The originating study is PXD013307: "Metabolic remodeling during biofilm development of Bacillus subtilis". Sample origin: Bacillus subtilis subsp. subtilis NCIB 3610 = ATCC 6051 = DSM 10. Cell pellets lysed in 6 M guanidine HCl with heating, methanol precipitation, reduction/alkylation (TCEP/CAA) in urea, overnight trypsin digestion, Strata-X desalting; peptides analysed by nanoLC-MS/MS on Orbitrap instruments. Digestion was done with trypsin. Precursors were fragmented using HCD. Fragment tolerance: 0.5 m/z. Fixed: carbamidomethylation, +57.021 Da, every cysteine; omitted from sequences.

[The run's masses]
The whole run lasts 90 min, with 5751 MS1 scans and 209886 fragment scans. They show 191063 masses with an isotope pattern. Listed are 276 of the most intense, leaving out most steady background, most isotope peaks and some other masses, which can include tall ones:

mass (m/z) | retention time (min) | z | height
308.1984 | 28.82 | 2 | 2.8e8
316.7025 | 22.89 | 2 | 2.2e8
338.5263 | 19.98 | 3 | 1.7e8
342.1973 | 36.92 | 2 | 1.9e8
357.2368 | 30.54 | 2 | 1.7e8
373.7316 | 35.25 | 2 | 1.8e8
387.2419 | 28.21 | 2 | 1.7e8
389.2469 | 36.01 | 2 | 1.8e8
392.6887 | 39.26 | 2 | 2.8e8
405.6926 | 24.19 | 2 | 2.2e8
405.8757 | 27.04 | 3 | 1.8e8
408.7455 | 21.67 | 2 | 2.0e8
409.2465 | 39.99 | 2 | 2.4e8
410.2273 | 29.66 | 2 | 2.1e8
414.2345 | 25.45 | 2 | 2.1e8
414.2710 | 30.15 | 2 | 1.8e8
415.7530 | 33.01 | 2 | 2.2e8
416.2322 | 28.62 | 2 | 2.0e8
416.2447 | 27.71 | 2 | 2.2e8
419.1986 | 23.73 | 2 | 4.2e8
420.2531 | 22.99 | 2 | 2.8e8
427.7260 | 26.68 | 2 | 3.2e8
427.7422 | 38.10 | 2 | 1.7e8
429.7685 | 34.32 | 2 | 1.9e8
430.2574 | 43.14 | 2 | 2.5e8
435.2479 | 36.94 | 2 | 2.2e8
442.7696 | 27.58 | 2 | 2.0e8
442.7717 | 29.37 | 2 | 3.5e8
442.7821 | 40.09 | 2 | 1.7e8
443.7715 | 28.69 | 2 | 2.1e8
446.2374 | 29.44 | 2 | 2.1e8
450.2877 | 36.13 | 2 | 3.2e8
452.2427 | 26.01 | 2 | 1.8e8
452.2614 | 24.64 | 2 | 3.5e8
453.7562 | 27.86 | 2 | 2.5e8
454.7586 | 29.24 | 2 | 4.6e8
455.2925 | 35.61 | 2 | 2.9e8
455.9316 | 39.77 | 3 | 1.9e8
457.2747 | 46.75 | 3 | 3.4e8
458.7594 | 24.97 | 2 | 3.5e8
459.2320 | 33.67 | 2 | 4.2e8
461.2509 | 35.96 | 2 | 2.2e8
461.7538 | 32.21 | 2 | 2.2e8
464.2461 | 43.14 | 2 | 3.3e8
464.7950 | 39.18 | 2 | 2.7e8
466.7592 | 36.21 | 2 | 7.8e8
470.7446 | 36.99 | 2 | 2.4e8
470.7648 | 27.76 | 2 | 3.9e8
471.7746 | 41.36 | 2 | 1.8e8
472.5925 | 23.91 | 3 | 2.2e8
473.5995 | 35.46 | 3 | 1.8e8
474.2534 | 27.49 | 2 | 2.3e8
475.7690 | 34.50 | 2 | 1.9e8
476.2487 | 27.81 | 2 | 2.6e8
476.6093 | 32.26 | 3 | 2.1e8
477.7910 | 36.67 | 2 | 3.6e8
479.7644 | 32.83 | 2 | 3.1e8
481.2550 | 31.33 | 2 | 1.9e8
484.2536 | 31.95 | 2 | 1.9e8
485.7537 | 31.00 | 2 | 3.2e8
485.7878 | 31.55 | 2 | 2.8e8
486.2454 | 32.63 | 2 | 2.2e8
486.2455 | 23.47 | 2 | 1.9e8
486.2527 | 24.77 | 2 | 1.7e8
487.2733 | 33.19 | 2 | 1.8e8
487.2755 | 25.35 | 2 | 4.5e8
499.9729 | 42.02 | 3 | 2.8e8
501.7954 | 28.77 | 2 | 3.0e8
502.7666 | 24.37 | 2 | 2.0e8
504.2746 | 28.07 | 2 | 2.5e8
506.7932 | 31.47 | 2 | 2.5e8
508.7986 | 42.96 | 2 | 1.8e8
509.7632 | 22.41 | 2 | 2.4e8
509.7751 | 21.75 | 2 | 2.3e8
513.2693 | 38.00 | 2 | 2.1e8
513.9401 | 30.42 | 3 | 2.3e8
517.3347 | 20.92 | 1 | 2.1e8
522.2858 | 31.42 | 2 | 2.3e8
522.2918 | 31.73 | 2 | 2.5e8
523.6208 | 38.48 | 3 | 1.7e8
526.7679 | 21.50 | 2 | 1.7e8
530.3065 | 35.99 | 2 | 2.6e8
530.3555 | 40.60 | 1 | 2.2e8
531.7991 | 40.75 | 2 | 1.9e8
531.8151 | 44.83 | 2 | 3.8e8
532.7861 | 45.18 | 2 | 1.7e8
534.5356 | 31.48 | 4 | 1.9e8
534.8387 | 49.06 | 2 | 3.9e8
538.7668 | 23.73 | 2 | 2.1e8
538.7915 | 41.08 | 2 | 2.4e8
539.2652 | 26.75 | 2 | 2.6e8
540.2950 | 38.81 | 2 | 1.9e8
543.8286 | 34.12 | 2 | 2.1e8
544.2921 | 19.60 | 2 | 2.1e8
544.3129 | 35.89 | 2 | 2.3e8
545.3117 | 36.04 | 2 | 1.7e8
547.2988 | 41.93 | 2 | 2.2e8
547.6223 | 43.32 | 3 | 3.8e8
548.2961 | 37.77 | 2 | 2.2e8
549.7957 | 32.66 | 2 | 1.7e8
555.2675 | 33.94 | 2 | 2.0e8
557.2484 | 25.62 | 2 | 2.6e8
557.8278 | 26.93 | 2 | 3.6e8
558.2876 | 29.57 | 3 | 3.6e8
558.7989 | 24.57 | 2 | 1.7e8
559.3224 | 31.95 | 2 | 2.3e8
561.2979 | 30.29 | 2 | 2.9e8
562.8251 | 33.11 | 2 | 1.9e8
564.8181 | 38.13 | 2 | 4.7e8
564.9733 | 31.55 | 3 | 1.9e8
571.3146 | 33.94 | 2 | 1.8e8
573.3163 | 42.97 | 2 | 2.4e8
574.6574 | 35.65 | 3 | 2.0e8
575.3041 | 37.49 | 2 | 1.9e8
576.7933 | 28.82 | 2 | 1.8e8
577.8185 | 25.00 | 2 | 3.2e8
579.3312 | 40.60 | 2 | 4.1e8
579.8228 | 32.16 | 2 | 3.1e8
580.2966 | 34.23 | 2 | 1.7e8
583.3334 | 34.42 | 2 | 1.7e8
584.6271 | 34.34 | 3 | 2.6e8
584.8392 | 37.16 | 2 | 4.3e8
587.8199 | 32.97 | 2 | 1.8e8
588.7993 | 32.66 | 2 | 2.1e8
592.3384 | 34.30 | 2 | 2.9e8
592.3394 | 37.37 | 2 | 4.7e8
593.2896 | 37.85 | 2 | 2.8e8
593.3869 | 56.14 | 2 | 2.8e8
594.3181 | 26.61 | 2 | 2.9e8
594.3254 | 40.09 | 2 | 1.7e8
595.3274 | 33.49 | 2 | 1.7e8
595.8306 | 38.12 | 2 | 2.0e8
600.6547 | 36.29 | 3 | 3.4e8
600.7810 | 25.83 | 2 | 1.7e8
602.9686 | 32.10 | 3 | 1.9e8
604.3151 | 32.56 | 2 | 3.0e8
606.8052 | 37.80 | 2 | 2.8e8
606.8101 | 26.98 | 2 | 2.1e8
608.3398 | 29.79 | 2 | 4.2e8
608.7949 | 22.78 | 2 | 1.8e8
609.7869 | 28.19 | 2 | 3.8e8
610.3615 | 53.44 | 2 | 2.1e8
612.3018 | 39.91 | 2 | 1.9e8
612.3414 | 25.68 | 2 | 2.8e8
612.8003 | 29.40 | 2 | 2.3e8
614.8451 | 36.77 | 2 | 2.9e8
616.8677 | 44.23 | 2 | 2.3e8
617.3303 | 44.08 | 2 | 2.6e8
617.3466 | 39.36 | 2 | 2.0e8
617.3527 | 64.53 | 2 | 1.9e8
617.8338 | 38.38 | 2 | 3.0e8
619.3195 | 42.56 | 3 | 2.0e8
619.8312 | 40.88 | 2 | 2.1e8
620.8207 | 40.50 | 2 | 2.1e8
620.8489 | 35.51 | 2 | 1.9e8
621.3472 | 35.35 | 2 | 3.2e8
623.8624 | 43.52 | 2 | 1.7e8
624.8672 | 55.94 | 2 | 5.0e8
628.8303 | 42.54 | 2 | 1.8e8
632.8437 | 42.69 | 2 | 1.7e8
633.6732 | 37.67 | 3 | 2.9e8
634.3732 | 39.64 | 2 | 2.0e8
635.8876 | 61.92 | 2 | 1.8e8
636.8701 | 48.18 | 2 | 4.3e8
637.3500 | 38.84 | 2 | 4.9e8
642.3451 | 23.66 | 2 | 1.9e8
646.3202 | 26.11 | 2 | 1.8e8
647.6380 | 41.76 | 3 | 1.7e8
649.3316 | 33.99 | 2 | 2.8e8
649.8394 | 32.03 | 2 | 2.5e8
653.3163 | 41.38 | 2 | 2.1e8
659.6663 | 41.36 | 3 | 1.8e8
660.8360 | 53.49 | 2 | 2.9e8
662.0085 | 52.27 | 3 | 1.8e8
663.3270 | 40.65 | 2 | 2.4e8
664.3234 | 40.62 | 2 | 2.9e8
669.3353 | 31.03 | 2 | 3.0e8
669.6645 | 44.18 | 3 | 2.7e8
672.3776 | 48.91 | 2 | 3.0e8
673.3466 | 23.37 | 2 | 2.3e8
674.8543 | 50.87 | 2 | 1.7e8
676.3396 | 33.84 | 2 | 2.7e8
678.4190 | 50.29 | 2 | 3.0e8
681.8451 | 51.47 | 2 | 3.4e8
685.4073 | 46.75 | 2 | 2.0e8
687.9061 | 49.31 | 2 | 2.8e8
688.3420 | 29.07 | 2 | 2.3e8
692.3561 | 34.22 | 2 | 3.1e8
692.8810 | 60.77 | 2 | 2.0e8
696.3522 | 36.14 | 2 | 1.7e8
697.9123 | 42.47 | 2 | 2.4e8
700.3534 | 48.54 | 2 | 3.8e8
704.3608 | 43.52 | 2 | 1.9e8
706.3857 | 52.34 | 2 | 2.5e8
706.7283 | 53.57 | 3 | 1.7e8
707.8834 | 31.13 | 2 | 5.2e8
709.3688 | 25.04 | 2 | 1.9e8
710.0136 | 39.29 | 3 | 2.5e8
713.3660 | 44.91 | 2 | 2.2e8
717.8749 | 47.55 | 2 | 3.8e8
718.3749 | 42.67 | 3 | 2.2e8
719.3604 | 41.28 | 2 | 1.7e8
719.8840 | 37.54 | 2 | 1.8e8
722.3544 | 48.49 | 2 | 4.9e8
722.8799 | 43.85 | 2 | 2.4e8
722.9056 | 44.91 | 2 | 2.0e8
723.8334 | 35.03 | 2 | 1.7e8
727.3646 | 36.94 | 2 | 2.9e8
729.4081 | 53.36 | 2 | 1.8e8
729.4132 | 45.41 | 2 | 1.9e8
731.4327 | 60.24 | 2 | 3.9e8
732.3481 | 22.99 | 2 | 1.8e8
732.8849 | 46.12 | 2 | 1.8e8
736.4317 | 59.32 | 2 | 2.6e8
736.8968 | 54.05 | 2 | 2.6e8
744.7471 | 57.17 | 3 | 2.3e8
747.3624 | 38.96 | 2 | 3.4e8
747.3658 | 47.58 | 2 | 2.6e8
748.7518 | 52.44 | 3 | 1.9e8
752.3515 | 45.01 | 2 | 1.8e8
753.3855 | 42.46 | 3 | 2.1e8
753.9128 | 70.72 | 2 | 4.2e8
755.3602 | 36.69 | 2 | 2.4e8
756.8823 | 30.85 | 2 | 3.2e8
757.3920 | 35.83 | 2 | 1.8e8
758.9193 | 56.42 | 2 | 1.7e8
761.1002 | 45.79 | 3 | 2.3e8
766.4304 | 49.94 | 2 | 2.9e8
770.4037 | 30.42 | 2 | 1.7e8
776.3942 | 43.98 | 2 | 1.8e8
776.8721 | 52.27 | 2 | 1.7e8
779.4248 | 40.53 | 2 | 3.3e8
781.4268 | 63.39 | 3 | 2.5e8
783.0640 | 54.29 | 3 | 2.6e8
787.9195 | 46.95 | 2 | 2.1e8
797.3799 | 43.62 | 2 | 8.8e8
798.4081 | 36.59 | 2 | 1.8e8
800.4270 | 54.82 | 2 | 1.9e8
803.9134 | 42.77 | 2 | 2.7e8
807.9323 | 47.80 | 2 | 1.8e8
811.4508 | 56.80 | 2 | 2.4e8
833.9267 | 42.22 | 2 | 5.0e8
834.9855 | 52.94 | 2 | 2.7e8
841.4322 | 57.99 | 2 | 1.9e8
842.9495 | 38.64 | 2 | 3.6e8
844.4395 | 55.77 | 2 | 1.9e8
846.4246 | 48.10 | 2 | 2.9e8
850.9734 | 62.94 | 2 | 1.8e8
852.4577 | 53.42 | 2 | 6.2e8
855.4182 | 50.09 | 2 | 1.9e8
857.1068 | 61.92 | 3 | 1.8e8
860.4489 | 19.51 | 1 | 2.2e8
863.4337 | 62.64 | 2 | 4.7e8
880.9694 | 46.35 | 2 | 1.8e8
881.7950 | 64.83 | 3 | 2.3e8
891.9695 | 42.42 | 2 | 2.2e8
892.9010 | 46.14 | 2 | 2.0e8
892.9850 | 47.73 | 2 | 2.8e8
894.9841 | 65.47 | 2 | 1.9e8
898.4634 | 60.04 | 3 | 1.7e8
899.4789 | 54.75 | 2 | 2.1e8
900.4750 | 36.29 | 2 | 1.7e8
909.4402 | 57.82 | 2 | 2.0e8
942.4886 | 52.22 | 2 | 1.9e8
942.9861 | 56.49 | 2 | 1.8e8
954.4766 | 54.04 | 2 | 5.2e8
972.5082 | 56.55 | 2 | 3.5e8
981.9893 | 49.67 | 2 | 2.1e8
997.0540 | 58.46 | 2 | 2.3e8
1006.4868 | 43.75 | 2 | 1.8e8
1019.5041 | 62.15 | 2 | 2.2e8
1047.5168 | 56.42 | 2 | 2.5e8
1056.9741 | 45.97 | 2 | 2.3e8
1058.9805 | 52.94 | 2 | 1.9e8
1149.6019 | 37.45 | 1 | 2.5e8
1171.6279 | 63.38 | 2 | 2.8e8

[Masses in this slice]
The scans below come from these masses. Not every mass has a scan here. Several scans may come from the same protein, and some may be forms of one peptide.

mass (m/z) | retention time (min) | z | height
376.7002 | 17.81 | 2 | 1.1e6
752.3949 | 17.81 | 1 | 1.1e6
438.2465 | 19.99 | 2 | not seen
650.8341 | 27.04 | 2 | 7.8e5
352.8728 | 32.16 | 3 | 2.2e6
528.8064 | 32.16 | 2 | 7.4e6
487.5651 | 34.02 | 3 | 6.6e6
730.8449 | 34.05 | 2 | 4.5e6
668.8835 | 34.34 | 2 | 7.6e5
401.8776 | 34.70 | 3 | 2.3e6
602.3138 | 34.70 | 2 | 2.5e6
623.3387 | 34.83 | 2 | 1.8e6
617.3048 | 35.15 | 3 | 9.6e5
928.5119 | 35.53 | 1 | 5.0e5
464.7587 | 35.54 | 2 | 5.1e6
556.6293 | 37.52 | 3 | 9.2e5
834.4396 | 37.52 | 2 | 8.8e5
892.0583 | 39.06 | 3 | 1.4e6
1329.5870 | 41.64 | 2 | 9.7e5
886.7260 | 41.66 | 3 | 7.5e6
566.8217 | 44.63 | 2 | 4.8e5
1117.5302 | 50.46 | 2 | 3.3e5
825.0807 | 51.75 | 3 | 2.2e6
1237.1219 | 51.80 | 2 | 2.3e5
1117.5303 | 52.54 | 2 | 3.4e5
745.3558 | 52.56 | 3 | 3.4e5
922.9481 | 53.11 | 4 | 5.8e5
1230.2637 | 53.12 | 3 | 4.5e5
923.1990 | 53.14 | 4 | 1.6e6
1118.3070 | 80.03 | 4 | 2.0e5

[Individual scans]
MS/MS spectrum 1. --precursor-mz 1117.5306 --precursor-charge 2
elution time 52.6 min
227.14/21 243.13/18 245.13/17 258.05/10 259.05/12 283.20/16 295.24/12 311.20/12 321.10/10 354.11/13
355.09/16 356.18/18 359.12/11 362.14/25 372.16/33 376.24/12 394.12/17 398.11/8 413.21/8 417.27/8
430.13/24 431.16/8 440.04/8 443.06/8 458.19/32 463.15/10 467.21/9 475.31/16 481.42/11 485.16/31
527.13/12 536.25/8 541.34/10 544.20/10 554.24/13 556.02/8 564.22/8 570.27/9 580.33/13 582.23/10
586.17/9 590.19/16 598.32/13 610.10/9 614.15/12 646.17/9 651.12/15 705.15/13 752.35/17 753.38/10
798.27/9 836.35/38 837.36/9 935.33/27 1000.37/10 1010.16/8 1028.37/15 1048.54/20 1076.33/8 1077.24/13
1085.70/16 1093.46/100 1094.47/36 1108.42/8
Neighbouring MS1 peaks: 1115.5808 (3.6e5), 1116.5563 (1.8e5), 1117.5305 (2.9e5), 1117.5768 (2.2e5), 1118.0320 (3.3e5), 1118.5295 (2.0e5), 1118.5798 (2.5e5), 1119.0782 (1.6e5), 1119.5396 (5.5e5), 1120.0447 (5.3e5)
First choice: M[Oxidation]PGGVSTPEQWLVMDDLSQK
Estimated confidence: 99%
Competing matches: none
Source protein: Sulfite reductase [NADPH] hemoprotein beta-component (cysI, O32213)
Assigned peaks: 362.14 [y3], 475.31 [y4], 590.19 [y5], 836.35 [y7], 935.33 [y8], 1048.54 [y9], 245.13 [b2], 359.12 [b4], 458.19 [b5], 646.17 [b7], 1000.37 [b10], 227.14 [b2-H2O], 440.04 [b5-H2O], 527.13 [b6-H2O], 430.13 [a5], 1108.42 [prec-H2O²⁺], 837.36 [y7 isotope]

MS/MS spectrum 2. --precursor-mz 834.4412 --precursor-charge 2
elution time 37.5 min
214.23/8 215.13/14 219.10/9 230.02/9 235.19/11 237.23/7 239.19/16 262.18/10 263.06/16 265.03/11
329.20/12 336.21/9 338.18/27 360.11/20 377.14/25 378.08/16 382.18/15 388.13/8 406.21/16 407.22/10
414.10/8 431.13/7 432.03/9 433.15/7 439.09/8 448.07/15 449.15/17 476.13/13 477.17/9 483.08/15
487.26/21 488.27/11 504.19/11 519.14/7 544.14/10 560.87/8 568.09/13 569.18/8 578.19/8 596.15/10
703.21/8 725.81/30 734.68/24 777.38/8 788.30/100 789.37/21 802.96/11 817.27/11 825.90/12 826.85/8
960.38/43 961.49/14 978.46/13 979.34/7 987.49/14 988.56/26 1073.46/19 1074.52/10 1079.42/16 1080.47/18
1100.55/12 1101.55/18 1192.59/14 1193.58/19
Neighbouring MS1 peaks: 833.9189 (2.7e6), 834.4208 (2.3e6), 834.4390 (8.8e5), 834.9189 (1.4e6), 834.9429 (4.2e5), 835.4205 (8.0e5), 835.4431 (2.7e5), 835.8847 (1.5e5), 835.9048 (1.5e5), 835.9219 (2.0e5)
First choice: TVHTELGNITDVVNR
Estimated confidence: 90%
Competing matches: none
Source protein: DNA mismatch repair protein MutL (mutL, P49850)
Assigned peaks: 388.13 [y3], 487.26 [y4], 703.21 [y6], 987.49 [y9], 1100.55 [y10], 338.18 [b3], 439.09 [b4], 568.09 [b5], 725.81 [y13-H2O²⁺]

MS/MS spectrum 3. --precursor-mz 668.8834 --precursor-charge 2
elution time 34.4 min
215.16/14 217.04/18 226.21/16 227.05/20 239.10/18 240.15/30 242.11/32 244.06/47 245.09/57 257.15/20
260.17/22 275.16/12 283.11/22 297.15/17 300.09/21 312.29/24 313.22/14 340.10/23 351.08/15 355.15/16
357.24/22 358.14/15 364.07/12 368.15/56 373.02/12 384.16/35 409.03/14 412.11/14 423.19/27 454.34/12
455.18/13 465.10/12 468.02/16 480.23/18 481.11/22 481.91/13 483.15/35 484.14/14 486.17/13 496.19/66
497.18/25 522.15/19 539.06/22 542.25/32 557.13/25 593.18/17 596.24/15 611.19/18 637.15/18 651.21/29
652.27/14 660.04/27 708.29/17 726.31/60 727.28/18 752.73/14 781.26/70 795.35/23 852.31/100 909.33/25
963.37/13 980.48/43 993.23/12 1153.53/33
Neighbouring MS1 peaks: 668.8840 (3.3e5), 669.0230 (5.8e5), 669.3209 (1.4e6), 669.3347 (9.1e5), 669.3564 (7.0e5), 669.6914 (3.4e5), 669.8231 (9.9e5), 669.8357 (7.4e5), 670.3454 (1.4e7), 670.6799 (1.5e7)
First choice: QQQLIPSAQVPK
Estimated confidence: 90%
Competing matches: none
Source protein: DNA mismatch repair protein MutL (mutL, P49850)
Assigned peaks: 244.06 [y2], 542.25 [y5], 726.31 [y7], 257.15 [b2], 611.19 [b5], 708.29 [b6], 795.35 [b7], 227.05 [y2-NH3], 239.10 [b2-H2O], 240.15 [b2-NH3], 368.15 [b3-NH3], 480.23 [b4-H2O], 481.11 [b4-NH3], 593.18 [b5-H2O], 357.24 [a3], 660.04 [prec-H2O²⁺], 727.28 [y7 isotope]

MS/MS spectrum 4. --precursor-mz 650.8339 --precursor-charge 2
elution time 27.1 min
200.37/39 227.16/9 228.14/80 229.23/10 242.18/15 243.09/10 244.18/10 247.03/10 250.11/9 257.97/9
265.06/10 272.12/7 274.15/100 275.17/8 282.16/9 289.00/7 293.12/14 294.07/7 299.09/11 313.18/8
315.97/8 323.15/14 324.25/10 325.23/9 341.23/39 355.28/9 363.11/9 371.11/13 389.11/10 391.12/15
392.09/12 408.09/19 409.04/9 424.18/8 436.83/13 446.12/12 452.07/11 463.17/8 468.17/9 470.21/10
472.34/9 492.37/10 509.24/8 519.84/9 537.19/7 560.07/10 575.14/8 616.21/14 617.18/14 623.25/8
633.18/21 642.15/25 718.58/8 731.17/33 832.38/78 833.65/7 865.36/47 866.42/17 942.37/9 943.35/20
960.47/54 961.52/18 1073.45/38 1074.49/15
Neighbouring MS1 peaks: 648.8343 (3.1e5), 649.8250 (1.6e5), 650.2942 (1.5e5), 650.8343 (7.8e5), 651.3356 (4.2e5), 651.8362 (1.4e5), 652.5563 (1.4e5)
First choice: NLLQTNGNGDVR
Estimated confidence: 99%
Competing matches: none
Source protein: DNA mismatch repair protein MutL (mutL, P49850)
Assigned peaks: 274.15 [y2], 389.11 [y3], 446.12 [y4], 731.17 [y7], 832.38 [y8], 960.47 [y9], 1073.45 [y10], 537.19 [y10²⁺], 228.14 [b2], 341.23 [b3], 942.37 [y9-H2O], 943.35 [y9-NH3], 323.15 [b3-H2O], 313.18 [a3], 961.52 [y9 isotope], 1074.49 [y10 isotope]

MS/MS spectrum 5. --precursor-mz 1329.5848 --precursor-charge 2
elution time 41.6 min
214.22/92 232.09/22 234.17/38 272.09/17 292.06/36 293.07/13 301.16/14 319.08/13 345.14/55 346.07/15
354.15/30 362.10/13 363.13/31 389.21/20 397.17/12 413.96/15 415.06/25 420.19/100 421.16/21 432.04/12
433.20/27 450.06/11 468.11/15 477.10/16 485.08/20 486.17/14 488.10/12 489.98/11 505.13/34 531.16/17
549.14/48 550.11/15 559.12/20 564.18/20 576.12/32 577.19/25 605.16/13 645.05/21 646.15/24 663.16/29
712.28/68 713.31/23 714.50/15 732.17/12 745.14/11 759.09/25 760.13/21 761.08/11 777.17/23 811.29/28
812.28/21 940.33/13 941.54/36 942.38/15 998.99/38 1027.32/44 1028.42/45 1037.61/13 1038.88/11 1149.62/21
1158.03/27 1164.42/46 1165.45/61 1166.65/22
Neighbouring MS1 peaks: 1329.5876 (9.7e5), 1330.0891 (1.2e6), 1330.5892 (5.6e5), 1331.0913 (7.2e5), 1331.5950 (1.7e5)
First choice: NVMCASNPYQSEIHSEVYEWSK
Estimated confidence: 99%
Competing matches: none
Source protein: Sulfite reductase [NADPH] hemoprotein beta-component (cysI, O32213)
Assigned peaks: 234.17 [y2], 420.19 [y3], 549.14 [y4], 712.28 [y5], 811.29 [y6], 940.33 [y7], 1027.32 [y8], 1164.42 [y9], 941.54 [y15²⁺], 214.22 [b2], 345.14 [b3], 505.13 [b4], 576.12 [b5], 663.16 [b6], 777.17 [b7], 1037.61 [b9], 1165.45 [b10], 531.16 [y4-H2O], 488.10 [b4-NH3], 559.12 [b5-NH3], 645.05 [b6-H2O], 646.15 [b6-NH3], 759.09 [b7-H2O], 477.10 [a4], 421.16 [y3 isotope], 550.11 [y4 isotope], 713.31 [y5 isotope], 1166.65 [b10 isotope]

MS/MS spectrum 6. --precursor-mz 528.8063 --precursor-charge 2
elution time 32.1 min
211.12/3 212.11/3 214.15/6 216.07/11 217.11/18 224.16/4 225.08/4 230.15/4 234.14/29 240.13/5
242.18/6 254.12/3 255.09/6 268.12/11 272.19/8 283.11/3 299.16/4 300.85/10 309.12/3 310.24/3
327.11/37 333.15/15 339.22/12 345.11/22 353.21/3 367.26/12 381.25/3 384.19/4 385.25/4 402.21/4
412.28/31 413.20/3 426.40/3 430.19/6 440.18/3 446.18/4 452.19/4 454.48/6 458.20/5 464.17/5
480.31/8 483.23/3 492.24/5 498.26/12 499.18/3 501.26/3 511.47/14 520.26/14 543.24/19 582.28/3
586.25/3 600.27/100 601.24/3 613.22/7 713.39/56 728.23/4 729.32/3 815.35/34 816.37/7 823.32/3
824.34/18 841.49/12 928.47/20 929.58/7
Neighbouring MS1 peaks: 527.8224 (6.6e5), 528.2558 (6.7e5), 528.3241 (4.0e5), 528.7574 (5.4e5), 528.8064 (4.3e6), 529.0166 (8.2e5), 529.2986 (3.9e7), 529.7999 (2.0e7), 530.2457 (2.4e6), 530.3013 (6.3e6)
First choice: KLSDDLLPR
Estimated confidence: 99%
Competing matches: none
Source protein: Sulfite reductase [NADPH] hemoprotein beta-component (cysI, O32213)
Assigned peaks: 272.19 [y2], 498.26 [y4], 613.22 [y5], 815.35 [y7], 928.47 [y8], 242.18 [b2], 254.12 [y2-H2O], 255.09 [y2-NH3], 367.26 [y3-H2O], 480.31 [y4-H2O], 224.16 [b2-H2O], 214.15 [a2], 499.18 [y4 isotope], 816.37 [y7 isotope], 929.58 [y8 isotope]

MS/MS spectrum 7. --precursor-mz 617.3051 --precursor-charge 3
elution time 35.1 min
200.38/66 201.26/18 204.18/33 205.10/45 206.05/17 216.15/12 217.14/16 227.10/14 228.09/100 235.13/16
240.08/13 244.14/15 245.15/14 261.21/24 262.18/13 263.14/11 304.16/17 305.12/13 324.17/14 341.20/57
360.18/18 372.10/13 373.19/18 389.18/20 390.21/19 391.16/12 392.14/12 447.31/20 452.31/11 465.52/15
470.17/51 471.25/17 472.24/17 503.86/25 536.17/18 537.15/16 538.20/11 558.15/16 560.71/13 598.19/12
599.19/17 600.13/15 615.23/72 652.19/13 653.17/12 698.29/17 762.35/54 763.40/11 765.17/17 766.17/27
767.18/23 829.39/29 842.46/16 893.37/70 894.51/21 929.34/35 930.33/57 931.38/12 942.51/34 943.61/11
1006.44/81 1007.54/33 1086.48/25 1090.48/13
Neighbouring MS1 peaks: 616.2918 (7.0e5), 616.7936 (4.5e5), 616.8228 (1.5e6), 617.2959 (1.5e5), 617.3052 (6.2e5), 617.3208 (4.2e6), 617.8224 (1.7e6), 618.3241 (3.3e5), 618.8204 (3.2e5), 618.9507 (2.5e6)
First choice: NEQQFITFDEKPPEK
Estimated confidence: 90%
Competing matches: none
Source protein: DNA mismatch repair protein MutL (mutL, P49850)
Assigned peaks: 373.19 [y3], 470.17 [y4], 598.19 [y5], 842.46 [y7], 1090.48 [y9], 244.14 [b2], 372.10 [b3], 452.31 [y4-H2O], 227.10 [b2-NH3], 216.15 [a2], 471.25 [y4 isotope]

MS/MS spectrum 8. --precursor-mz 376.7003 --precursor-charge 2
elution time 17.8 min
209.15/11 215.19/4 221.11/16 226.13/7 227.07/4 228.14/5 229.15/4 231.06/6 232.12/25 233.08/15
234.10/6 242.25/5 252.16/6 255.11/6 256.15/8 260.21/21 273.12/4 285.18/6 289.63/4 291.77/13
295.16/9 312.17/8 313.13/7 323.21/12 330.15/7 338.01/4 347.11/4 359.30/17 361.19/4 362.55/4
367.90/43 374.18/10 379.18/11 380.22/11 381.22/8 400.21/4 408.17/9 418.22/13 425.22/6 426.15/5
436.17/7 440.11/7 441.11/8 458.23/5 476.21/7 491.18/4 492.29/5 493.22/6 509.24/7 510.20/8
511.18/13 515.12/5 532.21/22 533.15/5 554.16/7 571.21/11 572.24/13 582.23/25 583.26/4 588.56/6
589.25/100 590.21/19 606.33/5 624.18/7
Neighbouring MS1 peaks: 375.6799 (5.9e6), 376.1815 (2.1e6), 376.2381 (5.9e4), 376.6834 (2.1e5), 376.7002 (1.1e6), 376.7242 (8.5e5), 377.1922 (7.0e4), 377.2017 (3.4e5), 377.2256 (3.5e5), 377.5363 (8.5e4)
First choice: YGNGTLK
Estimated confidence: 95%
Competing matches: none
Source protein: Sulfite reductase [NADPH] hemoprotein beta-component (cysI, O32213)
Assigned peaks: 260.21 [y2], 361.19 [y3], 418.22 [y4], 532.21 [y5], 589.25 [y6], 295.16 [y6²⁺], 221.11 [b2], 493.22 [b5], 606.33 [b6], 400.21 [y4-H2O], 572.24 [y6-NH3], 374.18 [b4-H2O], 476.21 [b5-NH3], 367.90 [prec-H2O²⁺], 533.15 [y5 isotope], 590.21 [y6 isotope]

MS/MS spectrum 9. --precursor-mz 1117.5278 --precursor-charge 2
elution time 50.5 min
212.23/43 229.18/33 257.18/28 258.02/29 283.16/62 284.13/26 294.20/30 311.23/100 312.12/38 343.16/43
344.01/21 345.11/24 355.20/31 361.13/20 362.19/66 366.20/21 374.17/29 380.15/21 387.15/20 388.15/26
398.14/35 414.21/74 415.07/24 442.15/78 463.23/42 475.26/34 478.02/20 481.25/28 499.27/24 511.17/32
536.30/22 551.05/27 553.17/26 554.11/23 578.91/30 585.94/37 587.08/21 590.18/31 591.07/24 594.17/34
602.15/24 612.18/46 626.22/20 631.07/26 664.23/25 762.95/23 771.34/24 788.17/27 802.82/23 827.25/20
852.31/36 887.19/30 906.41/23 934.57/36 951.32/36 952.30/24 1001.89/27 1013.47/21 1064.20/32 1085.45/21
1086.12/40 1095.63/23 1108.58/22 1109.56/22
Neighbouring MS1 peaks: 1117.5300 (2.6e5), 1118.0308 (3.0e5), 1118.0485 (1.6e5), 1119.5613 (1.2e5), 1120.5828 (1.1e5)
Same precursor as scan 1, but 2 min earlier. A modification may sit on another residue here, which would move the fragments between the two sites. Recurring here: scan 1's y3, y4 and y5.
First choice: MPGGVSTPEQWLVM[Oxidation]DDLSQK
Estimated confidence: 99%
Competing matches: none
Source protein: Sulfite reductase [NADPH] hemoprotein beta-component (cysI, O32213)
Assigned peaks: 362.19 [y3], 475.26 [y4], 590.18 [y5], 852.31 [y7], 951.32 [y8], 802.82 [y13²⁺], 229.18 [b2], 343.16 [b4], 442.15 [b5], 257.18 [y2-H2O], 345.11 [y3-NH3], 511.17 [b6-H2O], 612.18 [b7-H2O], 258.02 [a3], 602.15 [a7], 1108.58 [prec-H2O²⁺], 952.30 [y8 isotope]

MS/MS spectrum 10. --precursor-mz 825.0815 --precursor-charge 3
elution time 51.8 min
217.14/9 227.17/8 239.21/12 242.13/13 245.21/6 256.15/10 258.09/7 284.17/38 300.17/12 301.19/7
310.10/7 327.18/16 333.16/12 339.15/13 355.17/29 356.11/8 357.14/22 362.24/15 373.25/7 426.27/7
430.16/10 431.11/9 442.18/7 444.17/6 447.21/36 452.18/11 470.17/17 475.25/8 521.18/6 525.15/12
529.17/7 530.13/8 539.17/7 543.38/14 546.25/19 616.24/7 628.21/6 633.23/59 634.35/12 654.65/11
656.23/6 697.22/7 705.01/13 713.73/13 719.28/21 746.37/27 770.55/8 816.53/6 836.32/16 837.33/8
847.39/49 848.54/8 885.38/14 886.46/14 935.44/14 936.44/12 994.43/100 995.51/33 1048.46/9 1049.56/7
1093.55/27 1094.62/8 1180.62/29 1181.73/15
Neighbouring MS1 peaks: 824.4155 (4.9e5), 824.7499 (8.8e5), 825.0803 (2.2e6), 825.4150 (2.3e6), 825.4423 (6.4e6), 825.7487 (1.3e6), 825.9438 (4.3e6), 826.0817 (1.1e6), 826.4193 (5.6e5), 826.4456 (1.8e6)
Compared with scan 1, the neutral mass is about 239.18 Da heavier. The peaks in common include that scan's y3, y4, y7, y8 and y9. Moved by the same mass: scan 1's b5 to 697.22 (b7 here), b7 to 885.38 (b9 here).
First choice: VRMPGGVSTPEQWLVMDDLSQK
Estimated confidence: 99%
Competing matches: none
Source protein: Sulfite reductase [NADPH] hemoprotein beta-component (cysI, O32213)
Assigned peaks: 362.24 [y3], 475.25 [y4], 836.32 [y7], 935.44 [y8], 1048.46 [y9], 746.37 [y12²⁺], 256.15 [b2], 697.22 [b7], 885.38 [b9], 713.73 [b13²⁺], 258.09 [y2-NH3], 837.33 [y7 isotope], 1049.56 [y9 isotope]

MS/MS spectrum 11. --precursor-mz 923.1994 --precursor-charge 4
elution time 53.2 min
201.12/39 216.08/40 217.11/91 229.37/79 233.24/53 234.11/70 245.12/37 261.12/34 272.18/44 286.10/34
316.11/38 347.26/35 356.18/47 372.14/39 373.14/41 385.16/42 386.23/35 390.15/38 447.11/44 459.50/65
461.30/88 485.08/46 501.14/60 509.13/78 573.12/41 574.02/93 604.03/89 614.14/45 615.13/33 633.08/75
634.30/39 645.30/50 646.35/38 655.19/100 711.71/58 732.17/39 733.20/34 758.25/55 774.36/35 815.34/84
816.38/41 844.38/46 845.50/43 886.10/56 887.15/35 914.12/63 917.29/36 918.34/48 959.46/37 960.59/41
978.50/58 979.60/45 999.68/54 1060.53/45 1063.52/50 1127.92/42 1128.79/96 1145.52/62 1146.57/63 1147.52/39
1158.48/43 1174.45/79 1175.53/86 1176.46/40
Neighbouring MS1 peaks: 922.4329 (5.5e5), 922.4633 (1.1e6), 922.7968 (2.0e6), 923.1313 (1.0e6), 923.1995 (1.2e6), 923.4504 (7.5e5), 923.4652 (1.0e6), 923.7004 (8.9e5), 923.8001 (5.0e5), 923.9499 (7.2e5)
First choice: AYHEIWLDEERVAGTPEEEVEPMYGPLYLPR with an M+1 precursor
Estimated confidence: 90%
Competing matches: none
Source protein: Sulfite reductase [NADPH] hemoprotein beta-component (cysI, O32213)
Assigned peaks: 272.18 [y2], 385.16 [y3], 758.25 [y6], 815.34 [y7], 978.50 [y8], 372.14 [b3], 501.14 [b4], 614.14 [b5], 886.10 [b15²⁺], 1127.92 [b19²⁺], 1063.52 [b18²⁺ or y27³⁺], 816.38 [y7 isotope], 979.60 [y8 isotope]

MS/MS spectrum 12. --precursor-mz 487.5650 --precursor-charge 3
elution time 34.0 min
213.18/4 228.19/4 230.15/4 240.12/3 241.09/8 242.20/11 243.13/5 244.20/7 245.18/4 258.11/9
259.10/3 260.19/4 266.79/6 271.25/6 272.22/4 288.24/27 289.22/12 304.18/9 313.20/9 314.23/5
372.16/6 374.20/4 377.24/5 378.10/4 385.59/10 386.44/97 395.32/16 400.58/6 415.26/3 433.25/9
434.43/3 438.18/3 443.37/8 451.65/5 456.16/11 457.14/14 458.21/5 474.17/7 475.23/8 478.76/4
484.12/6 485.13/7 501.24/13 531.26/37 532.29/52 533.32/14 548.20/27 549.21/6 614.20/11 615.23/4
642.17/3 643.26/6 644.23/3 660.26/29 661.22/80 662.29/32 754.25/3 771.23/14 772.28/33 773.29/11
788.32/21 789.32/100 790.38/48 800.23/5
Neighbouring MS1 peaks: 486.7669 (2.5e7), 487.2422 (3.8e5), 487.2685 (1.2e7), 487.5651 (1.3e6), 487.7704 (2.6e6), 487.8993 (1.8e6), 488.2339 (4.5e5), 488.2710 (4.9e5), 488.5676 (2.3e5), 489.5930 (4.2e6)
First choice: AYHEIWLDEER
Estimated confidence: 99%
Competing matches: none
Source protein: Sulfite reductase [NADPH] hemoprotein beta-component (cysI, O32213)
Assigned peaks: 304.18 [y2], 433.25 [y3], 548.20 [y4], 661.22 [y5], 372.16 [b3], 501.24 [b4], 614.20 [b5], 800.23 [b6], 457.14 [b7²⁺], 434.43 [y3 isotope], 549.21 [y4 isotope], 615.23 [b5 isotope], 662.29 [y5 isotope]

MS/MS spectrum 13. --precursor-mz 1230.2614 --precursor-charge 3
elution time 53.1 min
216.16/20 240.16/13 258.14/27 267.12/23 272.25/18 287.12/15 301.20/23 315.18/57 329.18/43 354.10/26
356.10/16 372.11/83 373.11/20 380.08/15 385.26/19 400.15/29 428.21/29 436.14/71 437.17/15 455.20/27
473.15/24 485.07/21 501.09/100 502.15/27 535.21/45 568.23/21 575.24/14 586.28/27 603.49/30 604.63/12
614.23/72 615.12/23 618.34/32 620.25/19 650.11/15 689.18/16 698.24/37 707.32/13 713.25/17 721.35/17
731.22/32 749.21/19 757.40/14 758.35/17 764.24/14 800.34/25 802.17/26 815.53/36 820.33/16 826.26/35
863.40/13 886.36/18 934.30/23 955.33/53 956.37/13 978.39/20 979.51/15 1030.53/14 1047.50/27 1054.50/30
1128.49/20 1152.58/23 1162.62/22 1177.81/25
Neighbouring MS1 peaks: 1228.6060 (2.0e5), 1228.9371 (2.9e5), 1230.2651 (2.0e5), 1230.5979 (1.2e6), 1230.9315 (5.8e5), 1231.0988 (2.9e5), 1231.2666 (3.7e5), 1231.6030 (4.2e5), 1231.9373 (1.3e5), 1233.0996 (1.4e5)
Relative to scan 12, this peptide measures about 2228.09 Da heavier. The peaks in common include that scan's b3, b4, b5 and b6.
First choice: AYHEIWLDEERVAGTPEEEVEPMYGPLYLPR
Estimated confidence: 99%
Competing matches: none
Source protein: Sulfite reductase [NADPH] hemoprotein beta-component (cysI, O32213)
Assigned peaks: 272.25 [y2], 385.26 [y3], 758.35 [y6], 815.53 [y7], 372.11 [b3], 501.09 [b4], 614.23 [b5], 800.34 [b6], 886.36 [b15²⁺], 1128.49 [b19²⁺], 1177.81 [b20²⁺], 354.10 [b3-H2O], 1054.50 [b18-H2O²⁺], 473.15 [a4], 586.28 [a5], 373.11 [b3 isotope], 502.15 [b4 isotope], 615.12 [b5 isotope]

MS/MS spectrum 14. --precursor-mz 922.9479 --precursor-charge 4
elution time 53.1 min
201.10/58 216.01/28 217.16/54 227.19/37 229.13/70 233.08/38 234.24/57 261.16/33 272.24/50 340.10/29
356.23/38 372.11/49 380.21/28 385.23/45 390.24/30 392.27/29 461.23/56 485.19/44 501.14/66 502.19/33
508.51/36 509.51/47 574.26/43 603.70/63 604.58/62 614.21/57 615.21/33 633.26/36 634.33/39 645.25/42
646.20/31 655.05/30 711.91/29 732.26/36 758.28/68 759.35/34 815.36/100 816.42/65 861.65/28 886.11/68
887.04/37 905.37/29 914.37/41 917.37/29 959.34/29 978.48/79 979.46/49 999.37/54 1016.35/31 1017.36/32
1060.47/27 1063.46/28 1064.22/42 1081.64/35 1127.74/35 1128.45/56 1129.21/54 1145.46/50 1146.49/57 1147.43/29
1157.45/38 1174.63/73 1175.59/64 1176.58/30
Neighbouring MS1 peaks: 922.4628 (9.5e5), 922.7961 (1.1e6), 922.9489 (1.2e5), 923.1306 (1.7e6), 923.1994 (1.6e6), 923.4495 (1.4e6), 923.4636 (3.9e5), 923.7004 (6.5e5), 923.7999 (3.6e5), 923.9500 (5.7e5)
Same neutral mass as scan 13, in a different charge state and at about the same time. Shared peaks include that scan's b4, b5, b15²⁺, b19²⁺, y2, y3, y6 and y7.
First choice: AYHEIWLDEERVAGTPEEEVEPMYGPLYLPR
Estimated confidence: 90%
Competing matches: none
Source protein: Sulfite reductase [NADPH] hemoprotein beta-component (cysI, O32213)
Assigned peaks: 272.24 [y2], 385.23 [y3], 758.28 [y6], 380.21 [y6²⁺], 815.36 [y7], 978.48 [y8], 372.11 [b3], 501.14 [b4], 614.21 [b5], 1157.45 [b9], 886.11 [b15²⁺], 999.37 [b17²⁺], 1063.46 [b18²⁺], 1128.45 [b19²⁺], 759.35 [y6 isotope], 816.42 [y7 isotope], 979.46 [y8 isotope]

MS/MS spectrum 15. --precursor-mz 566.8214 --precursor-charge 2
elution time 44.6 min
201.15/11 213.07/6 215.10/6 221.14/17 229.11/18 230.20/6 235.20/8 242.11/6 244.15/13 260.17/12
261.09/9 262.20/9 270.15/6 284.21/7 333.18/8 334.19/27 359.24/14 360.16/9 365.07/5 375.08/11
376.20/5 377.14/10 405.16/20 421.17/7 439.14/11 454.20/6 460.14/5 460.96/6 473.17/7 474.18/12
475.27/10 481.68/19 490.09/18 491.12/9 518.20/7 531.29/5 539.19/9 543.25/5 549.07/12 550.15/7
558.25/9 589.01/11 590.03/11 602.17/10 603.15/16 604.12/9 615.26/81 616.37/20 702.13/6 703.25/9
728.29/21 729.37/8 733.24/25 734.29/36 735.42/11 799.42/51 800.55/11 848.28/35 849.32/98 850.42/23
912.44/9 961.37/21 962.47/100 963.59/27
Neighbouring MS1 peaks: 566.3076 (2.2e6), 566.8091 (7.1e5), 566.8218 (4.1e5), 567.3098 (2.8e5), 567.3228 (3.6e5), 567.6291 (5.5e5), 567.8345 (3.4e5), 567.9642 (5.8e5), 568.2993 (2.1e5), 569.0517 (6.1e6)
First choice: GYIALPEITR
Estimated confidence: 99%
Competing matches: none
Source protein: DNA mismatch repair protein MutL (mutL, P49850)
Assigned peaks: 615.26 [y5], 728.29 [y6], 799.42 [y7], 912.44 [y8], 221.14 [b2], 334.19 [b3], 405.16 [b4], 377.14 [a4], 616.37 [y5 isotope], 729.37 [y6 isotope], 800.55 [y7 isotope]

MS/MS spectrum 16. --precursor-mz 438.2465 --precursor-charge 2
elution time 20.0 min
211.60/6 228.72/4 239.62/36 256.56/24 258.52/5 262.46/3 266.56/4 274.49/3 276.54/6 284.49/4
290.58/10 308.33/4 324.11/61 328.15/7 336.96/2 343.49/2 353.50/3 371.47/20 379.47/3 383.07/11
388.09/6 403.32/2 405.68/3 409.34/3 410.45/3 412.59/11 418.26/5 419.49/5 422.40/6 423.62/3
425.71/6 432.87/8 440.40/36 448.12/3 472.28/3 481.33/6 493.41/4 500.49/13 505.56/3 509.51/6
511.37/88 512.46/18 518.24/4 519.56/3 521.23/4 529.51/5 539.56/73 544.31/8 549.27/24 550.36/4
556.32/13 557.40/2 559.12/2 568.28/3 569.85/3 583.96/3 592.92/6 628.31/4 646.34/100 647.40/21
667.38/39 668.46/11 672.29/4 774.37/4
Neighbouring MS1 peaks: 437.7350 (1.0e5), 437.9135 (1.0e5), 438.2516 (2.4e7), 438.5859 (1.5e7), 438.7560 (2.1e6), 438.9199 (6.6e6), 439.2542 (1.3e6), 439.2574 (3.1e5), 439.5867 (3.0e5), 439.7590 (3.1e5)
First choice: unidentified

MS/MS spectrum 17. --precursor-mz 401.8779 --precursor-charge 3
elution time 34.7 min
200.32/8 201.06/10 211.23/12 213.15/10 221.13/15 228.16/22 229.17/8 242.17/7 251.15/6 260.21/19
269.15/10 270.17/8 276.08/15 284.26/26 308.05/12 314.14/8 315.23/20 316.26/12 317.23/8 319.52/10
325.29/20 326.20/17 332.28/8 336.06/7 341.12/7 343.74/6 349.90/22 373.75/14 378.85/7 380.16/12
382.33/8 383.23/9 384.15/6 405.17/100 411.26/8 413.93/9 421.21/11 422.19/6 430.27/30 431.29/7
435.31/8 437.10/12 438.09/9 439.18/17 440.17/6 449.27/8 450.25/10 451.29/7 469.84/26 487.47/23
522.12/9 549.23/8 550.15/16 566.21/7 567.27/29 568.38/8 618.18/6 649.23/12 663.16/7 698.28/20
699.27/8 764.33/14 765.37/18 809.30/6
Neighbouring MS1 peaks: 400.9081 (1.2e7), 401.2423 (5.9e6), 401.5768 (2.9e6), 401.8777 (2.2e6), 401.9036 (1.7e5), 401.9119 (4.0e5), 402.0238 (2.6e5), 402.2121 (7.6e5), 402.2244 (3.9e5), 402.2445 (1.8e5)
First choice: ETFQMHGILK
Estimated confidence: 99%
Competing matches: none
Source protein: Sulfite reductase [NADPH] hemoprotein beta-component (cysI, O32213)
Assigned peaks: 260.21 [y2], 430.27 [y4], 567.27 [y5], 284.26 [y5²⁺], 698.28 [y6], 349.90 [y6²⁺], 413.93 [y7²⁺], 487.47 [y8²⁺], 242.17 [y2-H2O], 213.15 [b2-H2O], 405.17 [y7-NH3²⁺ or y7-H2O²⁺], 431.29 [y4 isotope], 568.38 [y5 isotope], 699.27 [y6 isotope]

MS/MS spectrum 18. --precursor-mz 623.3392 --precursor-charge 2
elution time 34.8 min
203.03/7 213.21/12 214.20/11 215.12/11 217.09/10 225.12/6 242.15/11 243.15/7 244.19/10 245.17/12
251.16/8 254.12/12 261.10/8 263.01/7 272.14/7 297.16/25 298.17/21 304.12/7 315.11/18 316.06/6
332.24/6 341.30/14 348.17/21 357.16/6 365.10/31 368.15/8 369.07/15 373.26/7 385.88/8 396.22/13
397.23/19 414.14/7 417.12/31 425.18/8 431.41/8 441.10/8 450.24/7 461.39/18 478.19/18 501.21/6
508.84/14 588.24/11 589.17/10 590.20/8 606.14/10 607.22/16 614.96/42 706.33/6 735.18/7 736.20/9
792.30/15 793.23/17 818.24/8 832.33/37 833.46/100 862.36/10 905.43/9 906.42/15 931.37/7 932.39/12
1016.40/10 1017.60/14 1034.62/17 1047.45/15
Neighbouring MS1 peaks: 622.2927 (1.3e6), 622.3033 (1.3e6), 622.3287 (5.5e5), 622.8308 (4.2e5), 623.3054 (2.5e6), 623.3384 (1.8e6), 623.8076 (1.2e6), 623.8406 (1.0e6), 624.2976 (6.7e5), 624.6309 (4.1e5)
First choice: VIQLSDELSNK
Estimated confidence: 90%
Competing matches: none
Source protein: DNA mismatch repair protein MutL (mutL, P49850)
Assigned peaks: 261.10 [y2], 348.17 [y3], 461.39 [y4], 792.30 [y7], 905.43 [y8], 213.21 [b2], 341.30 [b3], 244.19 [y2-NH3]

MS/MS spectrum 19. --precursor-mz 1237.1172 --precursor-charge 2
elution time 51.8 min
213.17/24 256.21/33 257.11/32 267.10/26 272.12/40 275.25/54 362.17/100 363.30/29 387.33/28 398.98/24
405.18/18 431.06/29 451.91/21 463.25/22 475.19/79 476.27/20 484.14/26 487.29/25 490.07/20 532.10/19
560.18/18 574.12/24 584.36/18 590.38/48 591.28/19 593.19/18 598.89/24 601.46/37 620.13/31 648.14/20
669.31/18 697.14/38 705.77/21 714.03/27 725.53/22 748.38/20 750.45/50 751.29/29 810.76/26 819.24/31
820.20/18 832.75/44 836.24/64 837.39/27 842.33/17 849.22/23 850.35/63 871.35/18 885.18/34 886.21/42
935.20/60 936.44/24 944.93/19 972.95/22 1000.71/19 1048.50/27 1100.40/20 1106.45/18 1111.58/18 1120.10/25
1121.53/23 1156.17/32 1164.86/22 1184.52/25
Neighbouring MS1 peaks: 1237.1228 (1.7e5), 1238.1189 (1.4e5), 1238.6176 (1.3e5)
The same neutral mass as scan 10, in a different charge state and at about the same time. The peaks in common include scan 10's b2, b7, y3, y4, y7, y8 and y9.
First choice: VRMPGGVSTPEQWLVMDDLSQK
Estimated confidence: 99%
Competing matches: none
Source protein: Sulfite reductase [NADPH] hemoprotein beta-component (cysI, O32213)
Assigned peaks: 275.25 [y2], 362.17 [y3], 475.19 [y4], 590.38 [y5], 836.24 [y7], 935.20 [y8], 1048.50 [y9], 256.21 [b2], 387.33 [b3], 484.14 [b4], 697.14 [b7], 1111.58 [b11], 669.31 [a7], 885.18 [b9 or b16²⁺], 363.30 [y3 isotope], 476.27 [y4 isotope], 591.28 [y5 isotope], 837.39 [y7 isotope]

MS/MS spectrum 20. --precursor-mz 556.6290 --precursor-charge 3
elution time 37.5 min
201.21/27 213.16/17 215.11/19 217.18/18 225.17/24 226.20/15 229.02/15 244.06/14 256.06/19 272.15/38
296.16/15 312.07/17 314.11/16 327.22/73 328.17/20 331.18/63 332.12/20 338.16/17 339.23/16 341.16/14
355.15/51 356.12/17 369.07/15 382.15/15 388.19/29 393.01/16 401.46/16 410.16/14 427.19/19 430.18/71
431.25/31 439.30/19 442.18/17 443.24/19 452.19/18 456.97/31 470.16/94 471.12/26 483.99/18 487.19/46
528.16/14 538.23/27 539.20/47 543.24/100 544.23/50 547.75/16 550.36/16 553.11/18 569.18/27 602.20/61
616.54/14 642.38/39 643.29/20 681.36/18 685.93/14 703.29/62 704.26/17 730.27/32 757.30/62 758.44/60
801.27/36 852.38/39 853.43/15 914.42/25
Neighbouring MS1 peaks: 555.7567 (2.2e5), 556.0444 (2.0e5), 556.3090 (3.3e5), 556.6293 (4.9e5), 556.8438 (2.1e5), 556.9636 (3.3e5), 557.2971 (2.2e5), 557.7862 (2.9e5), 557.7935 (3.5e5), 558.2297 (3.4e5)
The same neutral mass as scan 2, at another charge and at about the same time. Shared peaks include that scan's b3, b4, y3, y4 and y6.
First choice: TVHTELGNITDVVNR
Estimated confidence: 99%
Competing matches: none
Source protein: DNA mismatch repair protein MutL (mutL, P49850)
Assigned peaks: 388.19 [y3], 487.19 [y4], 244.06 [y4²⁺], 602.20 [y5], 703.29 [y6], 201.21 [b2], 338.16 [b3], 439.30 [b4], 341.16 [b6²⁺], 852.38 [b8], 427.19 [b8²⁺], 681.36 [b6 or b13-H2O²⁺], 704.26 [y6 isotope], 853.43 [b8 isotope]

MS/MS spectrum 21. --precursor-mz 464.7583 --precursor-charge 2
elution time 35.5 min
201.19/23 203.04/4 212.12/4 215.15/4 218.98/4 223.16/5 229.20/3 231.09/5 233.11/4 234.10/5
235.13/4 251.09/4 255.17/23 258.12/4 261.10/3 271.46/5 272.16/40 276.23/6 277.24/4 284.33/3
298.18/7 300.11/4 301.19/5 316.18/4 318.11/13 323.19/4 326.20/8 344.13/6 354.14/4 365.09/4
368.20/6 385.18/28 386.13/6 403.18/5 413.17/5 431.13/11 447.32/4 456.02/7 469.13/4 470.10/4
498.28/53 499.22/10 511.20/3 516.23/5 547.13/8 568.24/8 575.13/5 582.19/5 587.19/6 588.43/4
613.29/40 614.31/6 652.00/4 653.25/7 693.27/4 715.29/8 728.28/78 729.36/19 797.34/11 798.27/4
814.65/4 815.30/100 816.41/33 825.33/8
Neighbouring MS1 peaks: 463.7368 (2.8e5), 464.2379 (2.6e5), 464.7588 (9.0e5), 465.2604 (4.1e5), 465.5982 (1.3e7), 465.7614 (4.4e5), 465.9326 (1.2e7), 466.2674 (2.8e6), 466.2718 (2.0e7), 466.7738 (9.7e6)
Against scan 6, this peptide measures about 128.10 Da lighter. Recurring here: that scan's y2, y4, y5 and y7.
First choice: LSDDLLPR
Estimated confidence: 99%
Competing matches: none
Source protein: Sulfite reductase [NADPH] hemoprotein beta-component (cysI, O32213)
Assigned peaks: 272.16 [y2], 385.18 [y3], 498.28 [y4], 613.29 [y5], 728.28 [y6], 815.30 [y7], 201.19 [b2], 316.18 [b3], 431.13 [b4], 255.17 [y2-NH3], 368.20 [y3-NH3], 797.34 [y7-H2O], 413.17 [b4-H2O], 516.23 [a5], 386.13 [y3 isotope], 499.22 [y4 isotope], 614.31 [y5 isotope], 729.36 [y6 isotope], 816.41 [y7 isotope]

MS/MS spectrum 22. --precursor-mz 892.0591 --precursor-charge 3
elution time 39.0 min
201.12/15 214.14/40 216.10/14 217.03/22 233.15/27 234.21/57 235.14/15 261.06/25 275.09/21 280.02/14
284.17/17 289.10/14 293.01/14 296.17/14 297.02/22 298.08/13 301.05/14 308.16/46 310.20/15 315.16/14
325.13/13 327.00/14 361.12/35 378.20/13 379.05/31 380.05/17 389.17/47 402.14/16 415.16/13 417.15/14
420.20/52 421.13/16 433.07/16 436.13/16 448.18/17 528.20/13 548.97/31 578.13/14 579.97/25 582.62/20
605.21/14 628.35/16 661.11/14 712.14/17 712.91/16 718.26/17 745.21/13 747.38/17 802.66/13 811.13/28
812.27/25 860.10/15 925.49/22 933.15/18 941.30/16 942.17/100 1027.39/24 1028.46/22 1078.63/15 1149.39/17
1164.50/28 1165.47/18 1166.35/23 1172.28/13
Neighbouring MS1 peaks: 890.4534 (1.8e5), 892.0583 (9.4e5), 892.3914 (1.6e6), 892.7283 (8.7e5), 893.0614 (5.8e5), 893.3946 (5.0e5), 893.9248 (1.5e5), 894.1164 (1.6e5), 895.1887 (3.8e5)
Compared with scan 5, the neutral mass is about 16.00 Da heavier. Shared peaks include scan 5's b2, y2, y3, y4, y5, y8, y9 and y15²⁺. Moved by the same mass: scan 5's b3 to 361.12.
First choice: NVM[Oxidation]CASNPYQSEIHSEVYEWSK
Estimated confidence: 99%
Competing matches: none
Source protein: Sulfite reductase [NADPH] hemoprotein beta-component (cysI, O32213)
Assigned peaks: 234.21 [y2], 420.20 [y3], 548.97 [y4], 712.14 [y5], 1027.39 [y8], 1164.50 [y9], 941.30 [y15²⁺], 214.14 [b2], 361.12 [b3], 216.10 [y2-H2O], 402.14 [y3-H2O], 421.13 [y3 isotope], 1165.47 [y9 isotope]

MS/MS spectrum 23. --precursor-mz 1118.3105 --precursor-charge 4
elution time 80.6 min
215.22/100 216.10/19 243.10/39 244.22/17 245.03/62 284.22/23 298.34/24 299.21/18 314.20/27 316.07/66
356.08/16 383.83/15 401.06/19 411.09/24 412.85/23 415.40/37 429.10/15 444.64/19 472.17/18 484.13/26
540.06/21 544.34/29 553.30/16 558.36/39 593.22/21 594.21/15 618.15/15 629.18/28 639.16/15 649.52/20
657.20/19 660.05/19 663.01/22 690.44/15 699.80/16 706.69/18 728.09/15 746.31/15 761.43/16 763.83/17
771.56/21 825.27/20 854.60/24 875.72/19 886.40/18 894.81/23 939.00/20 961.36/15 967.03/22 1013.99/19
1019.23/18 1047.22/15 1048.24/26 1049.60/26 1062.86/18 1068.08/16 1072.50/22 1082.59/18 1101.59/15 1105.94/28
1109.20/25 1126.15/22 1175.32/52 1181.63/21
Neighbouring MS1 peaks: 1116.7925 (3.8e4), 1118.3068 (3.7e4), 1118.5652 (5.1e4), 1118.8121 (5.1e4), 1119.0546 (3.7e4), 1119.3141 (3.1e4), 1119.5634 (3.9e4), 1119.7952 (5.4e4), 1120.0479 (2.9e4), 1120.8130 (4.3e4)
First choice: no confident match

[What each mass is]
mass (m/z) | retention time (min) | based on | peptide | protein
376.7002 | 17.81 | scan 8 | YGNGTLK | cysI
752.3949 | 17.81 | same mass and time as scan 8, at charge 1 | YGNGTLK | cysI
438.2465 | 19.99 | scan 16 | not assigned | -
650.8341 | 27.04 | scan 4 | NLLQTNGNGDVR | mutL
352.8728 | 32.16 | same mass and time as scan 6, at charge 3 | KLSDDLLPR | cysI
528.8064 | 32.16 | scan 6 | KLSDDLLPR | cysI
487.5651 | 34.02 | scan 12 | AYHEIWLDEER | cysI
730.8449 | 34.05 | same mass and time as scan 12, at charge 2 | AYHEIWLDEER | cysI
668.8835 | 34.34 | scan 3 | QQQLIPSAQVPK | mutL
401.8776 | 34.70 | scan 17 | ETFQMHGILK | cysI
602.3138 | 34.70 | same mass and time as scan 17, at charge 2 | ETFQMHGILK | cysI
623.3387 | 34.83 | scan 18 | VIQLSDELSNK | mutL
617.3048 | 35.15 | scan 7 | NEQQFITFDEKPPEK | mutL
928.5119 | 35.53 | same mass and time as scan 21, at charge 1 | LSDDLLPR | cysI
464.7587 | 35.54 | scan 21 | LSDDLLPR | cysI
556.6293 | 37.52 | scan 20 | TVHTELGNITDVVNR | mutL
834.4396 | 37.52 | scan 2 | TVHTELGNITDVVNR | mutL
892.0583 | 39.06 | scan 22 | NVM[Oxidation]CASNPYQSEIHSEVYEWSK | cysI
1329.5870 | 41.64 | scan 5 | NVMCASNPYQSEIHSEVYEWSK | cysI
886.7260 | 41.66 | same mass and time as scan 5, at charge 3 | NVMCASNPYQSEIHSEVYEWSK | cysI
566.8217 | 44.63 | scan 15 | GYIALPEITR | mutL
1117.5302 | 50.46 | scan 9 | MPGGVSTPEQWLVM[Oxidation]DDLSQK | cysI
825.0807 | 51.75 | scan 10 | VRMPGGVSTPEQWLVMDDLSQK | cysI
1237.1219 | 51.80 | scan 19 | VRMPGGVSTPEQWLVMDDLSQK | cysI
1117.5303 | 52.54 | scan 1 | M[Oxidation]PGGVSTPEQWLVMDDLSQK | cysI
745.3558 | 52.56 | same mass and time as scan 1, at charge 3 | M[Oxidation]PGGVSTPEQWLVMDDLSQK | cysI
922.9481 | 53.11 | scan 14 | AYHEIWLDEERVAGTPEEEVEPMYGPLYLPR | cysI
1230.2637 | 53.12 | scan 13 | AYHEIWLDEERVAGTPEEEVEPMYGPLYLPR | cysI
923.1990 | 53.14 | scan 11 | AYHEIWLDEERVAGTPEEEVEPMYGPLYLPR with an M+1 precursor | cysI
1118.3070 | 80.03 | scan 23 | not assigned | -

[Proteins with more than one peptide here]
- Scans 1, 5, 6, 8, 9, 10, 11, 12, 13, 14, 17, 19, 21 and 22: 9 peptides of Sulfite reductase [NADPH] hemoprotein beta-component (cysI, O32213). These scans cover residues 82-110, 115-124, 151-181 and 184-214 of its 571 residues.
- Scans 2, 3, 4, 7, 15, 18 and 20: 6 peptides of DNA mismatch repair protein MutL (mutL, P49850). These scans cover residues 4-14, 162-176, 194-205, 234-243, 327-338 and 346-360 of its 627 residues.